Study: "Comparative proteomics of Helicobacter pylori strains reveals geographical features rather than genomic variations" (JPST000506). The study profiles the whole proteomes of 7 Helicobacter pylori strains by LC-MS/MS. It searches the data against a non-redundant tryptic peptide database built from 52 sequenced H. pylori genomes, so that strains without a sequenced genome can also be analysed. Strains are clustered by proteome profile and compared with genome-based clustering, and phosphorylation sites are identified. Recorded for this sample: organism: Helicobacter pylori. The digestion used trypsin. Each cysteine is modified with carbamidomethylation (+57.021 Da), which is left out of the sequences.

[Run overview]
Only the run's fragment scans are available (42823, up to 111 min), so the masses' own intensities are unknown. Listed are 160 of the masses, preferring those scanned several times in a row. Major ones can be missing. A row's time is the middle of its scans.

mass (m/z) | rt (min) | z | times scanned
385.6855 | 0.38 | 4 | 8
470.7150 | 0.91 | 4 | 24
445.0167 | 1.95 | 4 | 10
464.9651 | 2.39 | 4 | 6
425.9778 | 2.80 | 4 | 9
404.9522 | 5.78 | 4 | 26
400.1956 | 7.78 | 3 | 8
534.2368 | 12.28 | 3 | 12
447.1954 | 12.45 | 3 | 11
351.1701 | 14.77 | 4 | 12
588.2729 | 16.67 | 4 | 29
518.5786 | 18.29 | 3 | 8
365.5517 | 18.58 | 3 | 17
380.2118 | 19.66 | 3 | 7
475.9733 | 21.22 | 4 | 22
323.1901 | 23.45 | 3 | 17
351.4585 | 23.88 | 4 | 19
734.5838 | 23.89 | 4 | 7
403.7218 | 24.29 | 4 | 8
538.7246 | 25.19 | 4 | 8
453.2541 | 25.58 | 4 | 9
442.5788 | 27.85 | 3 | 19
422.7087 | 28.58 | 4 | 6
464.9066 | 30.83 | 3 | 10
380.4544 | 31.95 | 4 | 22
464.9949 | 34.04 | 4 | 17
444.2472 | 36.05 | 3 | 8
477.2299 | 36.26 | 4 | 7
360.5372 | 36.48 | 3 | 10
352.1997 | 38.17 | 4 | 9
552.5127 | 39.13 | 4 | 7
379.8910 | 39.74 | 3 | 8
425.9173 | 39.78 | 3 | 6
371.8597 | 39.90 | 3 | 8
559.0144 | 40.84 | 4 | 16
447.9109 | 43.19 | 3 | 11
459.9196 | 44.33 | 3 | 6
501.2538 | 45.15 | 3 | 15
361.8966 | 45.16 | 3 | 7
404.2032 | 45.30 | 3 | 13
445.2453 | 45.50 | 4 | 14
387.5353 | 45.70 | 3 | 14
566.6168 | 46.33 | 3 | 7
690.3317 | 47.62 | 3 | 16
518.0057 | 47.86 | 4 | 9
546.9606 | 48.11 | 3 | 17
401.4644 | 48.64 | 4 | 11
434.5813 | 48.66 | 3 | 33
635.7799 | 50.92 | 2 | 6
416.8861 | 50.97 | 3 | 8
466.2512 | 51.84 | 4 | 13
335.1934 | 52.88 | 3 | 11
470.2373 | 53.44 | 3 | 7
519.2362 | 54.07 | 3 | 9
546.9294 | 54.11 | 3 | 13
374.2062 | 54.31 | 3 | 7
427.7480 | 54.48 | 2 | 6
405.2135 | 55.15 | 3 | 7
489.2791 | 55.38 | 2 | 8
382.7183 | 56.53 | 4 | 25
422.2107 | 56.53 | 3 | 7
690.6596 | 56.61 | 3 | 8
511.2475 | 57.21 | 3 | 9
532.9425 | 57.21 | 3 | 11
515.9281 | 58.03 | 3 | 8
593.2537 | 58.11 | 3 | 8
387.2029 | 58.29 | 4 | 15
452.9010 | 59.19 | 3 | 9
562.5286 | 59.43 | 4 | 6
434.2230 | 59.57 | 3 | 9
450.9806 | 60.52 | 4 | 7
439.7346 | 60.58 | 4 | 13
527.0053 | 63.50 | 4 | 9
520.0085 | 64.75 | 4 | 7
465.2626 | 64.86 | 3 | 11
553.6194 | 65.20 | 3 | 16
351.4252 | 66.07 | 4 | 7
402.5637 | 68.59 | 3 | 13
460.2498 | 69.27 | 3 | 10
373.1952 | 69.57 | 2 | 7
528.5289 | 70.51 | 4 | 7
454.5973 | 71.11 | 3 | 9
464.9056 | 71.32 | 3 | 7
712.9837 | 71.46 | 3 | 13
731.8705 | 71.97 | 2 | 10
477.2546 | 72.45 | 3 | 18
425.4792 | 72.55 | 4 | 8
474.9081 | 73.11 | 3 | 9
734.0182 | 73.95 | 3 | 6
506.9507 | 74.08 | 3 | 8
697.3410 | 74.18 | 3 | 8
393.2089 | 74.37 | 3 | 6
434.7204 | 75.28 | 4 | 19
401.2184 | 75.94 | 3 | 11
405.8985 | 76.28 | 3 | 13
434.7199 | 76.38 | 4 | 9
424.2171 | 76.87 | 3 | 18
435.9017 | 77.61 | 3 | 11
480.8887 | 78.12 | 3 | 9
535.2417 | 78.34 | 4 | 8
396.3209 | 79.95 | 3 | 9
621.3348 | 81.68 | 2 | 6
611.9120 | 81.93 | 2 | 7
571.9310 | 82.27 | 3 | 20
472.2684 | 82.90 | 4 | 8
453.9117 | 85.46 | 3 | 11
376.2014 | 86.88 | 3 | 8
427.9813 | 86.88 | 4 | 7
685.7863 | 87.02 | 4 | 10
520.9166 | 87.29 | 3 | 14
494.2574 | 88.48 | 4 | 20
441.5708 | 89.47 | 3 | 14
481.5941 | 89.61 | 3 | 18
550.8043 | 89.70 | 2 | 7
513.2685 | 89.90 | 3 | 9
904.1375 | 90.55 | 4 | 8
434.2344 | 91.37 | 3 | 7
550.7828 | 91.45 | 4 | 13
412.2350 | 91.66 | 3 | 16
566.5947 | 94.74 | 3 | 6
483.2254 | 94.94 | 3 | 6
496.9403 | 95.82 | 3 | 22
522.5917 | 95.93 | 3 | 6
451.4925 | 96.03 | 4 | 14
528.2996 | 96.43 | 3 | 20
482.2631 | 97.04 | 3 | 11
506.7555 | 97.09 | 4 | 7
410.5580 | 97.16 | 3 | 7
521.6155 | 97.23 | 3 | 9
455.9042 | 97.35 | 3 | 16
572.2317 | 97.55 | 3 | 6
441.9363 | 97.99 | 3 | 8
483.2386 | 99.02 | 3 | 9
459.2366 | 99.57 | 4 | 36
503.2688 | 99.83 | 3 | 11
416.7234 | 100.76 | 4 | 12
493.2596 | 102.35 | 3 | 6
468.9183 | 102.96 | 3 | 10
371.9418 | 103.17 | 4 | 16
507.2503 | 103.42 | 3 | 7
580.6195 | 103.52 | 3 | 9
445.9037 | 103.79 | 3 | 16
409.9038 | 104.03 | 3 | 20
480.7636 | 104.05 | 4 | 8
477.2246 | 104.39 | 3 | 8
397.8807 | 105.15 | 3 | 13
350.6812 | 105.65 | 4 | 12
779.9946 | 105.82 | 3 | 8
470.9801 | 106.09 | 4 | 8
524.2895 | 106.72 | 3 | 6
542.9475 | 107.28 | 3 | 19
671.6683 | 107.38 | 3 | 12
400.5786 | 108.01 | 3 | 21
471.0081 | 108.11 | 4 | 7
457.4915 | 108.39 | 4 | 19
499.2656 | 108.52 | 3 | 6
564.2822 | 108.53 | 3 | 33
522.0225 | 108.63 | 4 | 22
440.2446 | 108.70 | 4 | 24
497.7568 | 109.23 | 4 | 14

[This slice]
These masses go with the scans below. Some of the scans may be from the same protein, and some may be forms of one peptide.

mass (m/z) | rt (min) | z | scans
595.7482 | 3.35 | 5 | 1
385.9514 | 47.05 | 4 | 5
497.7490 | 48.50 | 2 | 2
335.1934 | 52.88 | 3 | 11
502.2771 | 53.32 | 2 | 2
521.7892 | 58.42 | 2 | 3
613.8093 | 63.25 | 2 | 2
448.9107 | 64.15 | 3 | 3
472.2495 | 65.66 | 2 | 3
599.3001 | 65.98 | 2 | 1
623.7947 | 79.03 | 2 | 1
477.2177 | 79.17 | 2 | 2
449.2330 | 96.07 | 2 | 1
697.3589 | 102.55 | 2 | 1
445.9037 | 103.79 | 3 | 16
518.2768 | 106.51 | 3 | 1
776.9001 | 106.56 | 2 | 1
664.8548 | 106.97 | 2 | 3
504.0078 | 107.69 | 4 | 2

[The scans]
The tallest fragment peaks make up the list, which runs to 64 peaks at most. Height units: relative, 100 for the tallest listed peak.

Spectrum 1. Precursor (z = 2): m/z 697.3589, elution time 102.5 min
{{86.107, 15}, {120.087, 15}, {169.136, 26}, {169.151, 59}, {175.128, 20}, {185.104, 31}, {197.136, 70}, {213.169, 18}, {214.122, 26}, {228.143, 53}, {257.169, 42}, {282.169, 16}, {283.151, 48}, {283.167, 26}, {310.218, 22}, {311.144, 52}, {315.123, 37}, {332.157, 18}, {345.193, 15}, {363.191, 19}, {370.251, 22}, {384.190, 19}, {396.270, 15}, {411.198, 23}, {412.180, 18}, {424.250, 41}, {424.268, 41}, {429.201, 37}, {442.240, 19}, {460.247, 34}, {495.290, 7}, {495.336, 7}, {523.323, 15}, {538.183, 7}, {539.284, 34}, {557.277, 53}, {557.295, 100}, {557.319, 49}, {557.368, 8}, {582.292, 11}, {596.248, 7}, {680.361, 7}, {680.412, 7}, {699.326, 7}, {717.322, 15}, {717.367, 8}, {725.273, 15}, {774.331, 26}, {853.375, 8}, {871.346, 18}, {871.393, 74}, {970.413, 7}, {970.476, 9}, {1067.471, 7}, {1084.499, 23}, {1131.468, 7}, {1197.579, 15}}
Best match: PVINVPGCPPSEK (prob. 99%)
From: Ni/Fe hydrogenase (BIZ48_03020, A0A1Q9J9Y9)
Ion assignments: {"a2": 169.136, "b3": 310.218, "y3": 363.191, "b4": 424.250, "y4": 460.247, "b5": 523.323, "y5-H2O": 539.284, "y5": 557.295, "int(PGCPPS)": 596.248, "y6-H2O": 699.326, "y6": 717.322, "y7": 774.331, "y8-H2O": 853.375, "y8": 871.393, "y9": 970.476, "y10-NH3": 1067.471, "y10": 1084.499, "y11": 1197.579}

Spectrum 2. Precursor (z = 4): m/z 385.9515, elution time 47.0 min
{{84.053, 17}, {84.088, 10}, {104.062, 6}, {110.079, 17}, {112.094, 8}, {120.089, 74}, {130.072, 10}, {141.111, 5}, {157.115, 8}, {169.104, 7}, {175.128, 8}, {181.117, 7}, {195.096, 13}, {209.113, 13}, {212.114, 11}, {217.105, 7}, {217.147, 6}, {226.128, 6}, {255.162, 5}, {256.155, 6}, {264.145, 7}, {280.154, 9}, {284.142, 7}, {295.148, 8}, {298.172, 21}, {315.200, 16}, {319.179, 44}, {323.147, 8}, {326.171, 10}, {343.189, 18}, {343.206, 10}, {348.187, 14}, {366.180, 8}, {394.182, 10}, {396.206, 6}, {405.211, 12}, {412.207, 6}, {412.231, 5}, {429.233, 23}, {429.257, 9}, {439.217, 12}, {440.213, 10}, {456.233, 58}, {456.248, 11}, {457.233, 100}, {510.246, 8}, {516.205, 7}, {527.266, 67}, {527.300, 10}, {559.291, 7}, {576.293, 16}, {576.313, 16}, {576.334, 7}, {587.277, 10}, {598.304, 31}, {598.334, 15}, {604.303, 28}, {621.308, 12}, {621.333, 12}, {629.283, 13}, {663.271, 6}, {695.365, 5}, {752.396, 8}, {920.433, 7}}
Best match: RWNFQGGPAAHGSR (prob. 99%)
From: Large ribosomal subunit protein uL3 (rplC, P56031)
Ion assignments: {"b2": 343.189, "y7++": 348.187, "y9-H2O++": 396.206, "y9++": 405.211, "a3": 429.233, "b3-H2O": 439.217, "y4": 456.233, "b3": 457.233, "y5-NH3": 510.246, "y5": 527.266, "b4-NH3": 587.277, "y6": 598.304, "b4": 604.303, "y7": 695.365, "y10-NH3": 920.433}

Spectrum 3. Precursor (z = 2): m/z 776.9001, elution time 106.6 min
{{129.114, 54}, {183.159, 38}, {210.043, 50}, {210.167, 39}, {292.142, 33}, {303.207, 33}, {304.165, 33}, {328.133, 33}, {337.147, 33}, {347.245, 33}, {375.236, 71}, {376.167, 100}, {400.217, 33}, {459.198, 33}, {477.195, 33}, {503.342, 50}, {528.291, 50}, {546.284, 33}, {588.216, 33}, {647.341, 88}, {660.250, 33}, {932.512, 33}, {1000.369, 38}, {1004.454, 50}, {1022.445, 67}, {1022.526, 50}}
Best match: KVFGVPYDTENGVK (prob. 90%)
From: Cytochrome c oxidase, monoheme subunit, membrane-bound (FixO) (HP_0145, O24956)
Ion assignments: {"y3": 303.207, "int(VFG)": 304.165, "a3": 347.245, "b3": 375.236, "y4-NH3": 400.217, "int(PYDT)": 477.195, "y5": 546.284, "y6": 647.341, "y9-H2O": 1004.454}

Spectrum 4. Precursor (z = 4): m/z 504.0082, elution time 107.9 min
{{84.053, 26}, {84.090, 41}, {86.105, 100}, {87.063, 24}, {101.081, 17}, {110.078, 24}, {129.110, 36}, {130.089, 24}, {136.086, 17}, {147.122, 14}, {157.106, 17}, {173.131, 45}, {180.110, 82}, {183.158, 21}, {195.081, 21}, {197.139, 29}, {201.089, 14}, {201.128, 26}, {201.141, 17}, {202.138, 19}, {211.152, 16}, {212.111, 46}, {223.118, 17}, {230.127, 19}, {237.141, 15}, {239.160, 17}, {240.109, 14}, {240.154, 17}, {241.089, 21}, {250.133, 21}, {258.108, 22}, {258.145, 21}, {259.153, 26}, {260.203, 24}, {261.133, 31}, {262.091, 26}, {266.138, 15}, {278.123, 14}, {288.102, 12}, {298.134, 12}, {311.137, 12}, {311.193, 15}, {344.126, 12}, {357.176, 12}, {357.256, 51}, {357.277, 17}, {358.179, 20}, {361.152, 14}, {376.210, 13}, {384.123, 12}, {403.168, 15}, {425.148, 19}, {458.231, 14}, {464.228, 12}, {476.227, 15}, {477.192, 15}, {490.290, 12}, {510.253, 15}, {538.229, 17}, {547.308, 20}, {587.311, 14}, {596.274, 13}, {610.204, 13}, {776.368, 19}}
Best match: SIQEANIGVNPNNDGETIK (prob. 60%) or something else (prob. 40%)
From: Ribosome-recycling factor (frr, P56398), if the peptide is right
Ion assignments: {"y1-NH3": 130.089, "a2": 173.131, "b4": 458.231, "y4": 490.290, "y5": 547.308, "y7": 776.368}

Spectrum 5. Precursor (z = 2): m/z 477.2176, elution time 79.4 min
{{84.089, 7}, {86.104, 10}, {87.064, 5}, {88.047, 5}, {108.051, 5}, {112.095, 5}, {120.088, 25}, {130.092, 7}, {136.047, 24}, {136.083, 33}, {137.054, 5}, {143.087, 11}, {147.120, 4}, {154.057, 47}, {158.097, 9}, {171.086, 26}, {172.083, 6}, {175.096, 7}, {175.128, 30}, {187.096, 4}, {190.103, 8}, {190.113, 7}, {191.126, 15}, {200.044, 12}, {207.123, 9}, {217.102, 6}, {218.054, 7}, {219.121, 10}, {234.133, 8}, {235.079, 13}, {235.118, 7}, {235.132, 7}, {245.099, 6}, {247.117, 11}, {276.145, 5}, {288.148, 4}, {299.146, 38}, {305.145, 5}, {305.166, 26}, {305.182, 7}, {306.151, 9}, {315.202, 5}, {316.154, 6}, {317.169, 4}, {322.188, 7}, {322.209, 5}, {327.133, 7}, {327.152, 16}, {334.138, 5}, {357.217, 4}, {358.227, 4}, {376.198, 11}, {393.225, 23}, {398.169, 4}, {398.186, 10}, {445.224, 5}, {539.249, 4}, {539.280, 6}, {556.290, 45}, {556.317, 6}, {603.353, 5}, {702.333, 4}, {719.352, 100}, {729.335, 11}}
Best match: SM[+15.9949]YYAFR (prob. 99%)
From: Large ribosomal subunit protein bL20 (rplT, A0A0L0Q7E5)
Ion assignments: {"b2": 235.079, "y2": 322.188, "b3-CH4SO": 334.138, "y3-NH3": 376.198, "y3": 393.225, "int(YYA)": 398.169, "y4": 556.290, "y5-NH3": 702.333, "y5": 719.352}

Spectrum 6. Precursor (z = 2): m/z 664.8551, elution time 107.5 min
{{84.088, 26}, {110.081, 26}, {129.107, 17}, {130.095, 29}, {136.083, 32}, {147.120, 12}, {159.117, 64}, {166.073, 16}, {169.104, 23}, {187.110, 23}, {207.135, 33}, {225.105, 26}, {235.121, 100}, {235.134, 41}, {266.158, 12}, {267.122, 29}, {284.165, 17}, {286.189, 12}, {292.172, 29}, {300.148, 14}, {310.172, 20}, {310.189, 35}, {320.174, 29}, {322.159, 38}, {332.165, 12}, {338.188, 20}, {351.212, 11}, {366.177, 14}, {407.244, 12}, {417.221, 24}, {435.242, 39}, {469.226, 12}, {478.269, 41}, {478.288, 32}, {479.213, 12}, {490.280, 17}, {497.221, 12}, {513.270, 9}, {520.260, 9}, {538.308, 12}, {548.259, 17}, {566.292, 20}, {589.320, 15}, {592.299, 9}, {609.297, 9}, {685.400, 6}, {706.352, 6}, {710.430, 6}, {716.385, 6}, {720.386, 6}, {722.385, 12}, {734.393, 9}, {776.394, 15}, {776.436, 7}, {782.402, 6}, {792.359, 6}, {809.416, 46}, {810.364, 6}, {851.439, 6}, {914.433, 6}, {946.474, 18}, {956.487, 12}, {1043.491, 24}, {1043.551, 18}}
Best match: SVVPHSIMPAYK (prob. 99%)
From: Cytochrome c oxidase, monoheme subunit, membrane-bound (FixO) (HP_0145, O24956)
Ion assignments: {"b2": 187.110, "y2": 310.172, "b8-H2O++": 417.221, "y4": 478.269, "y9-H2O++": 513.270, "b6-H2O": 589.320, "y5": 609.297, "b7": 720.386, "y6": 722.385, "y7": 809.416, "b8": 851.439, "y8": 946.474, "y9": 1043.551}

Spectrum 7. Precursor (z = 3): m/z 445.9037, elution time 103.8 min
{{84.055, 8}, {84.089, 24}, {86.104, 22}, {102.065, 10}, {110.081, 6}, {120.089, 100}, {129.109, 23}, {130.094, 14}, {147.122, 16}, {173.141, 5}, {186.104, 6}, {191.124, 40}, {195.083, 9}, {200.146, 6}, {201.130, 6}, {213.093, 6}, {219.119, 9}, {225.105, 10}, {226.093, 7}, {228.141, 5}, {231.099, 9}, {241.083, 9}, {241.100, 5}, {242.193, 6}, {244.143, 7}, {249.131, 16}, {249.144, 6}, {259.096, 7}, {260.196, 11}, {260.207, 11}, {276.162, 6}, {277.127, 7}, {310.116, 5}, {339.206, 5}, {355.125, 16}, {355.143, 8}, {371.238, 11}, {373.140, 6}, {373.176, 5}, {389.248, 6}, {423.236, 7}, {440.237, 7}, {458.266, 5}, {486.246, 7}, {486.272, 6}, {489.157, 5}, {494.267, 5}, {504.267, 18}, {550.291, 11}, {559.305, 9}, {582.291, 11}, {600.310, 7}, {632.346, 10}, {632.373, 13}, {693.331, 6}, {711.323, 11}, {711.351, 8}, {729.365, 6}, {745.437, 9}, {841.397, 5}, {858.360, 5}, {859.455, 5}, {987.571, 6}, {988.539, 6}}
Best match: AFEENLKDEIK (prob. 90%)
From: Chaperone protein HtpG (htpG, P56116)
Ion assignments: {"y2": 260.196, "y4": 504.267, "y9-H2O++": 550.291, "y5": 632.373, "y6": 745.437, "y8": 988.539}

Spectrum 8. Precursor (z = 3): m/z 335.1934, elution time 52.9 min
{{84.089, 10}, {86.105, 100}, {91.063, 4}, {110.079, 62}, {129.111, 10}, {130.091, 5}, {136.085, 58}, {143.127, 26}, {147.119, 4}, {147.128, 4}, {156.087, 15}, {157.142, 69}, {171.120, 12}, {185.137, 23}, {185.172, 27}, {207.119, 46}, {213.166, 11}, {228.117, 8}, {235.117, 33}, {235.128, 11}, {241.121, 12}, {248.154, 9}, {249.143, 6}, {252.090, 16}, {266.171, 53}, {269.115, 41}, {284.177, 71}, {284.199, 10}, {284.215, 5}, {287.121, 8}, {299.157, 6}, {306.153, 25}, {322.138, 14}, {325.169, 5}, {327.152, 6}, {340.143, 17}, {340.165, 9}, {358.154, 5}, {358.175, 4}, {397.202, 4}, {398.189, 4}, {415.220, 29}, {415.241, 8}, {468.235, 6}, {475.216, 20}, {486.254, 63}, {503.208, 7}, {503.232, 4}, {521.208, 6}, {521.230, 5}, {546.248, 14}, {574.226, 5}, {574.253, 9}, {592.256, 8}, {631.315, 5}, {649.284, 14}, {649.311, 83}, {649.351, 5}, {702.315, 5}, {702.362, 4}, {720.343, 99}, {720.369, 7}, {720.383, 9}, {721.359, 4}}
Best match: ALVAYAMHK (prob. 95%)
From: Large ribosomal subunit protein uL3 (rplC, P56031)
Ion assignments: {"y4-NH3++": 235.117, "y2": 284.177, "b3": 284.199, "int(AMH)": 340.143, "y3-H2O": 397.202, "y3-NH3": 398.189, "y3": 415.220, "y4": 486.254, "int(YAMH)": 503.208, "y5": 649.311, "b7-H2O": 702.362, "y6": 720.343, "b7": 720.369}

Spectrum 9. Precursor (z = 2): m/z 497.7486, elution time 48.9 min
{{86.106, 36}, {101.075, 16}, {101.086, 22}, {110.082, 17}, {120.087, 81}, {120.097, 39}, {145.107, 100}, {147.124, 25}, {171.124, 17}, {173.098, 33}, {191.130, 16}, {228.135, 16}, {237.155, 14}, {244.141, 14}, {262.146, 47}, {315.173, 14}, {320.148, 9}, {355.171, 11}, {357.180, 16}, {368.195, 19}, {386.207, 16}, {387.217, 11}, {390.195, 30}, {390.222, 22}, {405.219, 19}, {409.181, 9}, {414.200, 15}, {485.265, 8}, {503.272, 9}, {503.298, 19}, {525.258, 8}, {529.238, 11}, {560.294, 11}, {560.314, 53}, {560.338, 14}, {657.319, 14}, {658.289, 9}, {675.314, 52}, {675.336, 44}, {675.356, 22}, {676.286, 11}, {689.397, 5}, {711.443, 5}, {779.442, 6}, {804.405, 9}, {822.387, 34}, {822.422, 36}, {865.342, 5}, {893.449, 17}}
Best match: TAFDGLGADK (prob. 99%)
From: Ni/Fe hydrogenase (BIZ48_03020, A0A1Q9J9Y9)
Ion assignments: {"y2": 262.146, "y3-H2O": 315.173, "y4": 390.195, "y5-H2O": 485.265, "y6": 560.314, "y7-H2O": 657.319, "y7": 675.336, "y8-H2O": 804.405, "y8": 822.387, "y9": 893.449}

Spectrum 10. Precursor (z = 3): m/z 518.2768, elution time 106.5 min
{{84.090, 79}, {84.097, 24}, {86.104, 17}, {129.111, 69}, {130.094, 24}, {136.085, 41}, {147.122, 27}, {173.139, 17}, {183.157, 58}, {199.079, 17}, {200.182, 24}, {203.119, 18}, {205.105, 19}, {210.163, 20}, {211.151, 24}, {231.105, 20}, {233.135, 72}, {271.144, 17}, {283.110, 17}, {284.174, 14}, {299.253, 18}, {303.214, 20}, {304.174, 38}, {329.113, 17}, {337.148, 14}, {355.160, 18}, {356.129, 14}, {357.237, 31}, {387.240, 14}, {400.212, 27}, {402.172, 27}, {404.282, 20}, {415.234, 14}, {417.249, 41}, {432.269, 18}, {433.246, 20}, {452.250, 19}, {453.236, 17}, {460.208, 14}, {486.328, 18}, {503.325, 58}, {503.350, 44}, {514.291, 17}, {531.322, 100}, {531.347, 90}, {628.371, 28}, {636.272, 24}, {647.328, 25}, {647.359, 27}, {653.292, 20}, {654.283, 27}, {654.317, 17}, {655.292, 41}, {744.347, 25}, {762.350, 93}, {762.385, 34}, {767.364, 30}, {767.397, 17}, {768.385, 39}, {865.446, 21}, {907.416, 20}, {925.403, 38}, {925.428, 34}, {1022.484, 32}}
Best match: KVFGVPYDTENGVK (prob. 90%)
From: Cytochrome c oxidase, monoheme subunit, membrane-bound (FixO) (HP_0145, O24956)
Ion assignments: {"b2-H2O": 210.163, "y4-NH3": 400.212, "b4-NH3": 415.234, "y4": 417.249, "b5-NH3": 514.291, "b5": 531.322, "b6": 628.371, "y6": 647.328, "b12++": 654.317, "y7-H2O": 744.347, "y7": 762.350, "y8-H2O": 907.416, "y8": 925.428, "y9": 1022.484}

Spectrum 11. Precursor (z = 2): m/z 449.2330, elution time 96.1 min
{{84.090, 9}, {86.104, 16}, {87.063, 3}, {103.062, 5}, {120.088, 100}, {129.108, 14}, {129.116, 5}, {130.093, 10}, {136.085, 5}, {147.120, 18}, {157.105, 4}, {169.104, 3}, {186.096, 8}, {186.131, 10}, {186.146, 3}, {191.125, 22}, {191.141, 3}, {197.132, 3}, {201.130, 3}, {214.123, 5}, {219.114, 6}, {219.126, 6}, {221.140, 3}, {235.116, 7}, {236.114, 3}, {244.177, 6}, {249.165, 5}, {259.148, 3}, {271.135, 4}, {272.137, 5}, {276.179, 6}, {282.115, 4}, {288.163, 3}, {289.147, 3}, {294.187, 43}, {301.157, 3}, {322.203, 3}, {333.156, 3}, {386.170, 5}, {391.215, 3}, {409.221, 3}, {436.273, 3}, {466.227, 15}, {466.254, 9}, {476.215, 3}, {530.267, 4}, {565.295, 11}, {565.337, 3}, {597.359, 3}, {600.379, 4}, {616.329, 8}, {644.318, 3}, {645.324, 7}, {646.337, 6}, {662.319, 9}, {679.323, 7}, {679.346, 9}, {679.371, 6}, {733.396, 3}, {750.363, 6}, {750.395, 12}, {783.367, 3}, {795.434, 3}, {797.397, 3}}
Best match: FANVGDFK (prob. 98%)
From: Cytochrome C biogenesis protein CcsA (BIZ48_01705, A0A1Q9JA92)
Ion assignments: {"b2": 219.114, "y2": 294.187, "b3": 333.156, "y4": 466.227, "y5": 565.295, "y6-NH3": 662.319, "y6": 679.346}

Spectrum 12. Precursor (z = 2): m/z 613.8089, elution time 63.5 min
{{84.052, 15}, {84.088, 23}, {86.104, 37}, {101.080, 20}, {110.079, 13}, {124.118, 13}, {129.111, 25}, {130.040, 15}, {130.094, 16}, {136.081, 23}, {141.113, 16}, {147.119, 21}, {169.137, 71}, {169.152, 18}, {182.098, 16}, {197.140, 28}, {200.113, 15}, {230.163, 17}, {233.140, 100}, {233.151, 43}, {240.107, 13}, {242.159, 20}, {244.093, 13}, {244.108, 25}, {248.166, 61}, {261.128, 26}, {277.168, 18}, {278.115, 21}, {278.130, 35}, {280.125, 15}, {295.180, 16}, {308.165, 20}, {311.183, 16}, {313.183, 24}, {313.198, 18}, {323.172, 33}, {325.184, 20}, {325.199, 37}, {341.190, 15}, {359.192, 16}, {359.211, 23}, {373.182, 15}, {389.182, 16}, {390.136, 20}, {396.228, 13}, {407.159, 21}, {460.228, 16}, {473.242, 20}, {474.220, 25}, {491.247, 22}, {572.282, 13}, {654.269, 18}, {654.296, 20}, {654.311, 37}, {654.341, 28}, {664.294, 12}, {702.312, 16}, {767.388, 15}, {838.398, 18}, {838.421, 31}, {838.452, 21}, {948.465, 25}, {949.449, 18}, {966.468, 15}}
Best match: M[+15.9949]LQAIYNETK (prob. 99%)
From: Ribosome-recycling factor (frr, P56398)
Ion assignments: {"b2": 261.128, "y3-H2O": 359.192, "b3": 389.182, "b4-CH4SO": 396.228, "b4": 460.228, "y4-H2O": 473.242, "y4-NH3": 474.220, "y4": 491.247, "y5": 654.311, "y6": 767.388, "y7": 838.421, "y8-H2O": 948.465, "y8-NH3": 949.449}

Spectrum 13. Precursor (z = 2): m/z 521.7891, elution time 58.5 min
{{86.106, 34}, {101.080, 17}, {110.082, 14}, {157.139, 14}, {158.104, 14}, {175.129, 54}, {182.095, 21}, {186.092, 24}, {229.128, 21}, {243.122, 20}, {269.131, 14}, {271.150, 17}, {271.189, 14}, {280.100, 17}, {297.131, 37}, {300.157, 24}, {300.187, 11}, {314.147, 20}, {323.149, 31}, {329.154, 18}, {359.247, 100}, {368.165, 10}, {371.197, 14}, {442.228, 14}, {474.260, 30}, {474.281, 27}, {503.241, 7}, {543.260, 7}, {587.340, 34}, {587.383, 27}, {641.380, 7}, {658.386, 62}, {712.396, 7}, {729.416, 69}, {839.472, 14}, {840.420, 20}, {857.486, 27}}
Best match: ANQAAIDALR (prob. 99%)
From: Dipeptide ABC transporter permease DppB (dppB, A0A1Q2TS62)
Ion assignments: {"b3": 314.147, "y4": 474.260, "y5": 587.340, "y6": 658.386, "y7-NH3": 712.396, "y7": 729.416, "y8-H2O": 839.472, "y8": 857.486}

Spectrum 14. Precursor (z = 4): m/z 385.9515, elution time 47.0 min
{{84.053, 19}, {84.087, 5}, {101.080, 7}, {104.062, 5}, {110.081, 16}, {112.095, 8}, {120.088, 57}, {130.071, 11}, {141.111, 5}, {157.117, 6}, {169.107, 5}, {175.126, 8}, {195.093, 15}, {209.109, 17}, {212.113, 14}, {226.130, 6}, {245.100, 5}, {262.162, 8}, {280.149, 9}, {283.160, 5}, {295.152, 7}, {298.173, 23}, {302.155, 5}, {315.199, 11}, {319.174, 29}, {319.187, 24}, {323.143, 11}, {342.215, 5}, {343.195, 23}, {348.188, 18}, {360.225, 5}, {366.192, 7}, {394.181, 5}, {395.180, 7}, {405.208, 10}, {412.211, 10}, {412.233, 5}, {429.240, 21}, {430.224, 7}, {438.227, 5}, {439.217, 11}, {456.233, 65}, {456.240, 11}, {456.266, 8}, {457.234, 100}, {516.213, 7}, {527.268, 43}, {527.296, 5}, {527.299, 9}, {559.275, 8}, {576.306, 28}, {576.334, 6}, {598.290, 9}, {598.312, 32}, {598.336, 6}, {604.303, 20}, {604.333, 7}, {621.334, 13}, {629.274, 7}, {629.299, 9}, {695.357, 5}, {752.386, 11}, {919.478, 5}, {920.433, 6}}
The same precursor as scan 2 and at about the same time. Shared peaks include scan 2's b3, b4, y4, y5, y6, y7, y7++ and y9++.
Best match: RWNFQGGPAAHGSR (prob. 99%)
From: Large ribosomal subunit protein uL3 (rplC, P56031)
Ion assignments: {"a2": 315.199, "y3": 319.174, "b2": 343.195, "y7++": 348.188, "y9++": 405.208, "a3": 429.240, "y4-H2O": 438.227, "b3-H2O": 439.217, "y4": 456.233, "b3": 457.234, "y5": 527.268, "a4": 576.306, "y6": 598.312, "b4": 604.303, "y7": 695.357, "y8": 752.386, "y10-NH3": 920.433}

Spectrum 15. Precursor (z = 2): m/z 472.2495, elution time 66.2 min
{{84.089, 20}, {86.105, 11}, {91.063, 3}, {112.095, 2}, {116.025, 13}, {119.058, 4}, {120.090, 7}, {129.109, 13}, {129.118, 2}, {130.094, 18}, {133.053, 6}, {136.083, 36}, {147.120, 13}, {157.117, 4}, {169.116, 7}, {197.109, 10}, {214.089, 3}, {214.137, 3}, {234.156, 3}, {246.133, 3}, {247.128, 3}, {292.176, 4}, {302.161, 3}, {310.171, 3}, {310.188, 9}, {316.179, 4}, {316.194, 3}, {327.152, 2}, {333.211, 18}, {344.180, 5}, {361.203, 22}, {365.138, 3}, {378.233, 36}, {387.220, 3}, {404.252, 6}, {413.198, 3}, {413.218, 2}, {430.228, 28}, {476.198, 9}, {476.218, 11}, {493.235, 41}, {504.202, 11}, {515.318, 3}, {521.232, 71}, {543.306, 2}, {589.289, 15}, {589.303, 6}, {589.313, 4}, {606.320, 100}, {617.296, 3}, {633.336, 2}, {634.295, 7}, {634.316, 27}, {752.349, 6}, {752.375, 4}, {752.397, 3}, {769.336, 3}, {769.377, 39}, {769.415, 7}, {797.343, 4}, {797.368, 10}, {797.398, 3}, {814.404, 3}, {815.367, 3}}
Best match: RGFCLYK (prob. 85%) or something else (prob. 15%)
From: Ni/Fe hydrogenase (BIZ48_03020, A0A1Q9J9Y9)
Ion assignments: {"y2": 310.171, "b3": 361.203, "a4": 493.235, "b4-NH3": 504.202, "b4": 521.232, "a5": 606.320, "b5-NH3": 617.296, "b5": 634.316, "b6": 797.368}

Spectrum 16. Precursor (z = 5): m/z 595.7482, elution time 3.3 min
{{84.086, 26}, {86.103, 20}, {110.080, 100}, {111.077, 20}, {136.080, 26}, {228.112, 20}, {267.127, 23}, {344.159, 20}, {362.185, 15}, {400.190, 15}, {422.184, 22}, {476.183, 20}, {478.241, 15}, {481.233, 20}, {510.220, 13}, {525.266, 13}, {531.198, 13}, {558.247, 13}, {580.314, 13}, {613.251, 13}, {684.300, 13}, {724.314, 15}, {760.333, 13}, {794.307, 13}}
Best match: unassigned

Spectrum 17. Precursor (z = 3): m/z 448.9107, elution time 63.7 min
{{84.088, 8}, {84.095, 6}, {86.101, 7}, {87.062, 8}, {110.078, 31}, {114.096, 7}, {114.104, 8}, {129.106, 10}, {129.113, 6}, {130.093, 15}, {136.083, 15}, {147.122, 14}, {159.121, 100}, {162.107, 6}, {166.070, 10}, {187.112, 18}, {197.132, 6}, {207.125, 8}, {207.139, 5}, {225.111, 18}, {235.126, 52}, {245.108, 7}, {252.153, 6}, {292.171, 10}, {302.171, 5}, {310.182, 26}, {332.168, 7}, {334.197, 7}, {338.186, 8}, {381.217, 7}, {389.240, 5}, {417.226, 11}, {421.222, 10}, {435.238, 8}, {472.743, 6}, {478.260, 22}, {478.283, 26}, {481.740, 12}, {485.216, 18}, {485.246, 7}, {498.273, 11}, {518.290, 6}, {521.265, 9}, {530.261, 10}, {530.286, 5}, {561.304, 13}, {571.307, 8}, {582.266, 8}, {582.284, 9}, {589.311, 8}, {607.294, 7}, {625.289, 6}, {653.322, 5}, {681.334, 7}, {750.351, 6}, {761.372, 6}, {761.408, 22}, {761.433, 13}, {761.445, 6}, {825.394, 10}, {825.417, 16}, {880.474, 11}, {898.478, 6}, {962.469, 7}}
Against scan 6, the neutral mass is about 16.01 Da heavier. The peaks in common include scan 6's y4. Moved by the same mass: scan 6's y7 to 825.417, y8 to 962.469.
Best match: SVVPHSIM[+15.9949]PAYK (prob. 98%)
From: Cytochrome c oxidase, monoheme subunit, membrane-bound (FixO) (HP_0145, O24956)
Ion assignments: {"y2": 310.182, "y3": 381.217, "y8-H2O++": 472.743, "y4": 478.260, "y8++": 481.740, "y9-H2O++": 521.265, "y9++": 530.261, "y5-CH4SO": 561.304, "b6-H2O": 589.311, "y7": 825.417, "y8-CH4SO": 898.478, "y8": 962.469}

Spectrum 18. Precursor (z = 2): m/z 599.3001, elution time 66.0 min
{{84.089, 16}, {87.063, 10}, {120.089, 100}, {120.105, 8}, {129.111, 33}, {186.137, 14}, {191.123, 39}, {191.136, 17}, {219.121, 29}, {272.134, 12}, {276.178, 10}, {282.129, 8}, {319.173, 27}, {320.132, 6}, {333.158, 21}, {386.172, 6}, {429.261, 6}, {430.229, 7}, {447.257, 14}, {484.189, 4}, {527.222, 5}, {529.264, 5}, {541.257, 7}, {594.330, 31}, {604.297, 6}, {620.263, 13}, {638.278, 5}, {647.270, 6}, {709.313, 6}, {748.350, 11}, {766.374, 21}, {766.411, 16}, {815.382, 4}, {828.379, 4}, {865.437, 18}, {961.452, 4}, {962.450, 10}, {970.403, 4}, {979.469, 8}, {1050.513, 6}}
Relative to scan 11, this peptide measures about 300.13 Da heavier. The peaks in common include scan 11's b3. Shifted by that mass: scan 11's y2 to 594.330 (y5 here), y4 to 766.374 (y7 here), y5 to 865.437 (y8 here), y6 to 979.469 (y9 here).
Best match: FANVGDFKGDK (prob. 99%)
From: Cytochrome C biogenesis protein CcsA (BIZ48_01705, A0A1Q9JA92)
Ion assignments: {"b3": 333.158, "y4-NH3": 430.229, "y4": 447.257, "y5": 594.330, "y7-H2O": 748.350, "y7": 766.374, "y8": 865.437, "y9-NH3": 962.450, "y9": 979.469, "y10": 1050.513}

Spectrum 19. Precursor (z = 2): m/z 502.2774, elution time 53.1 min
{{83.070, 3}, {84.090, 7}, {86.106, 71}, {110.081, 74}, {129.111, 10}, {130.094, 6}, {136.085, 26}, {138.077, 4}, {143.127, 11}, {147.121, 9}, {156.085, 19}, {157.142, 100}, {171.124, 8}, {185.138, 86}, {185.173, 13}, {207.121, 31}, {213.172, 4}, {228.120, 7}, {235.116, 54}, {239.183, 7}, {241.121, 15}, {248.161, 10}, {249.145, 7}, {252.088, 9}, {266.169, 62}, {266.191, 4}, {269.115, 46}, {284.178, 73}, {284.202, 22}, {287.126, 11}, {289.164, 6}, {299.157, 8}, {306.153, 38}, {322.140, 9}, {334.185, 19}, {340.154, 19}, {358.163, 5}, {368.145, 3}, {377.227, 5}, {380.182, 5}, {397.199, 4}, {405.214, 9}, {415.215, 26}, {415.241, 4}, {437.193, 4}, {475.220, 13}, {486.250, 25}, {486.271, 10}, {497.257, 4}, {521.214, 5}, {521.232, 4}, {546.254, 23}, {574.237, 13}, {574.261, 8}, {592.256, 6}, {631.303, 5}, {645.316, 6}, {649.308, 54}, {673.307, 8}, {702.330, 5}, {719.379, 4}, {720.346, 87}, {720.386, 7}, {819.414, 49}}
The same neutral mass as scan 8, at another charge and at about the same time. Shared peaks include scan 8's b3, y3, y4, y5 and y6.
Best match: ALVAYAMHK (prob. 99%)
From: Large ribosomal subunit protein uL3 (rplC, P56031)
Ion assignments: {"y4-NH3++": 235.116, "b3-H2O": 266.191, "b3": 284.202, "y3-H2O": 397.199, "int(VAYA)": 405.214, "y3": 415.215, "y4": 486.250, "y5": 649.308, "y6": 720.346, "b7": 720.386, "y7": 819.414}

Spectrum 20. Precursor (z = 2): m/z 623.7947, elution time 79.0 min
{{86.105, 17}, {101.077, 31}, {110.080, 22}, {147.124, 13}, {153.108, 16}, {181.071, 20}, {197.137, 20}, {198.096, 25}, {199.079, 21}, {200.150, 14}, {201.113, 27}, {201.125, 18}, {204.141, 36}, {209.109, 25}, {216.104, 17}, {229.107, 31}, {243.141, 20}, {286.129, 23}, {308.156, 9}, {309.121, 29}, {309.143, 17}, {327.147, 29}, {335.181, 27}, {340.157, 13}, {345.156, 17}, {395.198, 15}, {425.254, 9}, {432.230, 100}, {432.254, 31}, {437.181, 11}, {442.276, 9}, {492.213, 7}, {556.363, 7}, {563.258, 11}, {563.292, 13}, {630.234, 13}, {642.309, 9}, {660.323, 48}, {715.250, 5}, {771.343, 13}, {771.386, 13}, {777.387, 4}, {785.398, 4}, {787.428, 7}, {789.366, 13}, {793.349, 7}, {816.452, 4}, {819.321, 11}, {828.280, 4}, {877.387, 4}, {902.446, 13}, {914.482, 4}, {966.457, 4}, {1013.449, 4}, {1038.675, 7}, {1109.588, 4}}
Best match: ESQLEPMPMGK (prob. 99%)
From: Cytochrome C biogenesis protein CcsA (BIZ48_01705, A0A1Q9JA92)
Ion assignments: {"y3": 335.181, "y4": 432.230, "y5": 563.258, "y6": 660.323, "y7-H2O": 771.343, "y7": 789.366, "y8": 902.446}

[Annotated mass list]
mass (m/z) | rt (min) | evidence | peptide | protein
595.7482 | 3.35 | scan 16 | unknown | -
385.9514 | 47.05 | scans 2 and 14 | RWNFQGGPAAHGSR | rplC
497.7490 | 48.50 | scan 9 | TAFDGLGADK | Ni/Fe hydrogenase (A0A1Q9J9Y9)
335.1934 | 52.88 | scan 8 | ALVAYAMHK | rplC
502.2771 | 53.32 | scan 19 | ALVAYAMHK | rplC
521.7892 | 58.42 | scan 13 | ANQAAIDALR | dppB
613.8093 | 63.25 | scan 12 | M[+15.9949]LQAIYNETK | frr
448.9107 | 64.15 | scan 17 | SVVPHSIM[+15.9949]PAYK | Cytochrome c oxidase, monoheme subunit, membrane-bound (FixO) (O24956)
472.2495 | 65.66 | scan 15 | RGFCLYK | Ni/Fe hydrogenase (A0A1Q9J9Y9)
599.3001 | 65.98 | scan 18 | FANVGDFKGDK | Cytochrome C biogenesis protein CcsA (A0A1Q9JA92)
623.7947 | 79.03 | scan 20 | ESQLEPMPMGK | Cytochrome C biogenesis protein CcsA (A0A1Q9JA92)
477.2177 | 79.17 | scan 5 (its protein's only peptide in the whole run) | SM[+15.9949]YYAFR | rplT (rests on one peptide)
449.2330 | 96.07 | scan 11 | FANVGDFK | Cytochrome C biogenesis protein CcsA (A0A1Q9JA92)
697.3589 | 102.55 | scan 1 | PVINVPGCPPSEK | Ni/Fe hydrogenase (A0A1Q9J9Y9)
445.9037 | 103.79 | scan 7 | AFEENLKDEIK | htpG
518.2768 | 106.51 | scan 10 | KVFGVPYDTENGVK | Cytochrome c oxidase, monoheme subunit, membrane-bound (FixO) (O24956)
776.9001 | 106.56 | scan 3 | KVFGVPYDTENGVK | Cytochrome c oxidase, monoheme subunit, membrane-bound (FixO) (O24956)
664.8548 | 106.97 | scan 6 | SVVPHSIMPAYK | Cytochrome c oxidase, monoheme subunit, membrane-bound (FixO) (O24956)
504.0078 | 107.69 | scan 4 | SIQEANIGVNPNNDGETIK (uncertain) | frr, if the peptide is right

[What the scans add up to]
- Scans 1, 9 and 15: 3 peptides of Ni/Fe hydrogenase (BIZ48_03020, A0A1Q9J9Y9). These scans cover residues 211-223, 281-287 and 344-353 of its 384 residues.
- Scans 2, 8, 14 and 19: 2 peptides of Large ribosomal subunit protein uL3 (rplC, P56031). These scans cover residues 39-47 and 111-124 of its 191 residues.
- Scans 3, 6, 10 and 17: 2 peptides of Cytochrome c oxidase, monoheme subunit, membrane-bound (FixO) (HP_0145, O24956). These scans cover residues 126-137 and 158-171 of its 232 residues.
- Scans 11, 18 and 20: 3 peptides of Cytochrome C biogenesis protein CcsA (BIZ48_01705, A0A1Q9JA92). These scans cover residues 30-40 and 258-268 of its 350 residues.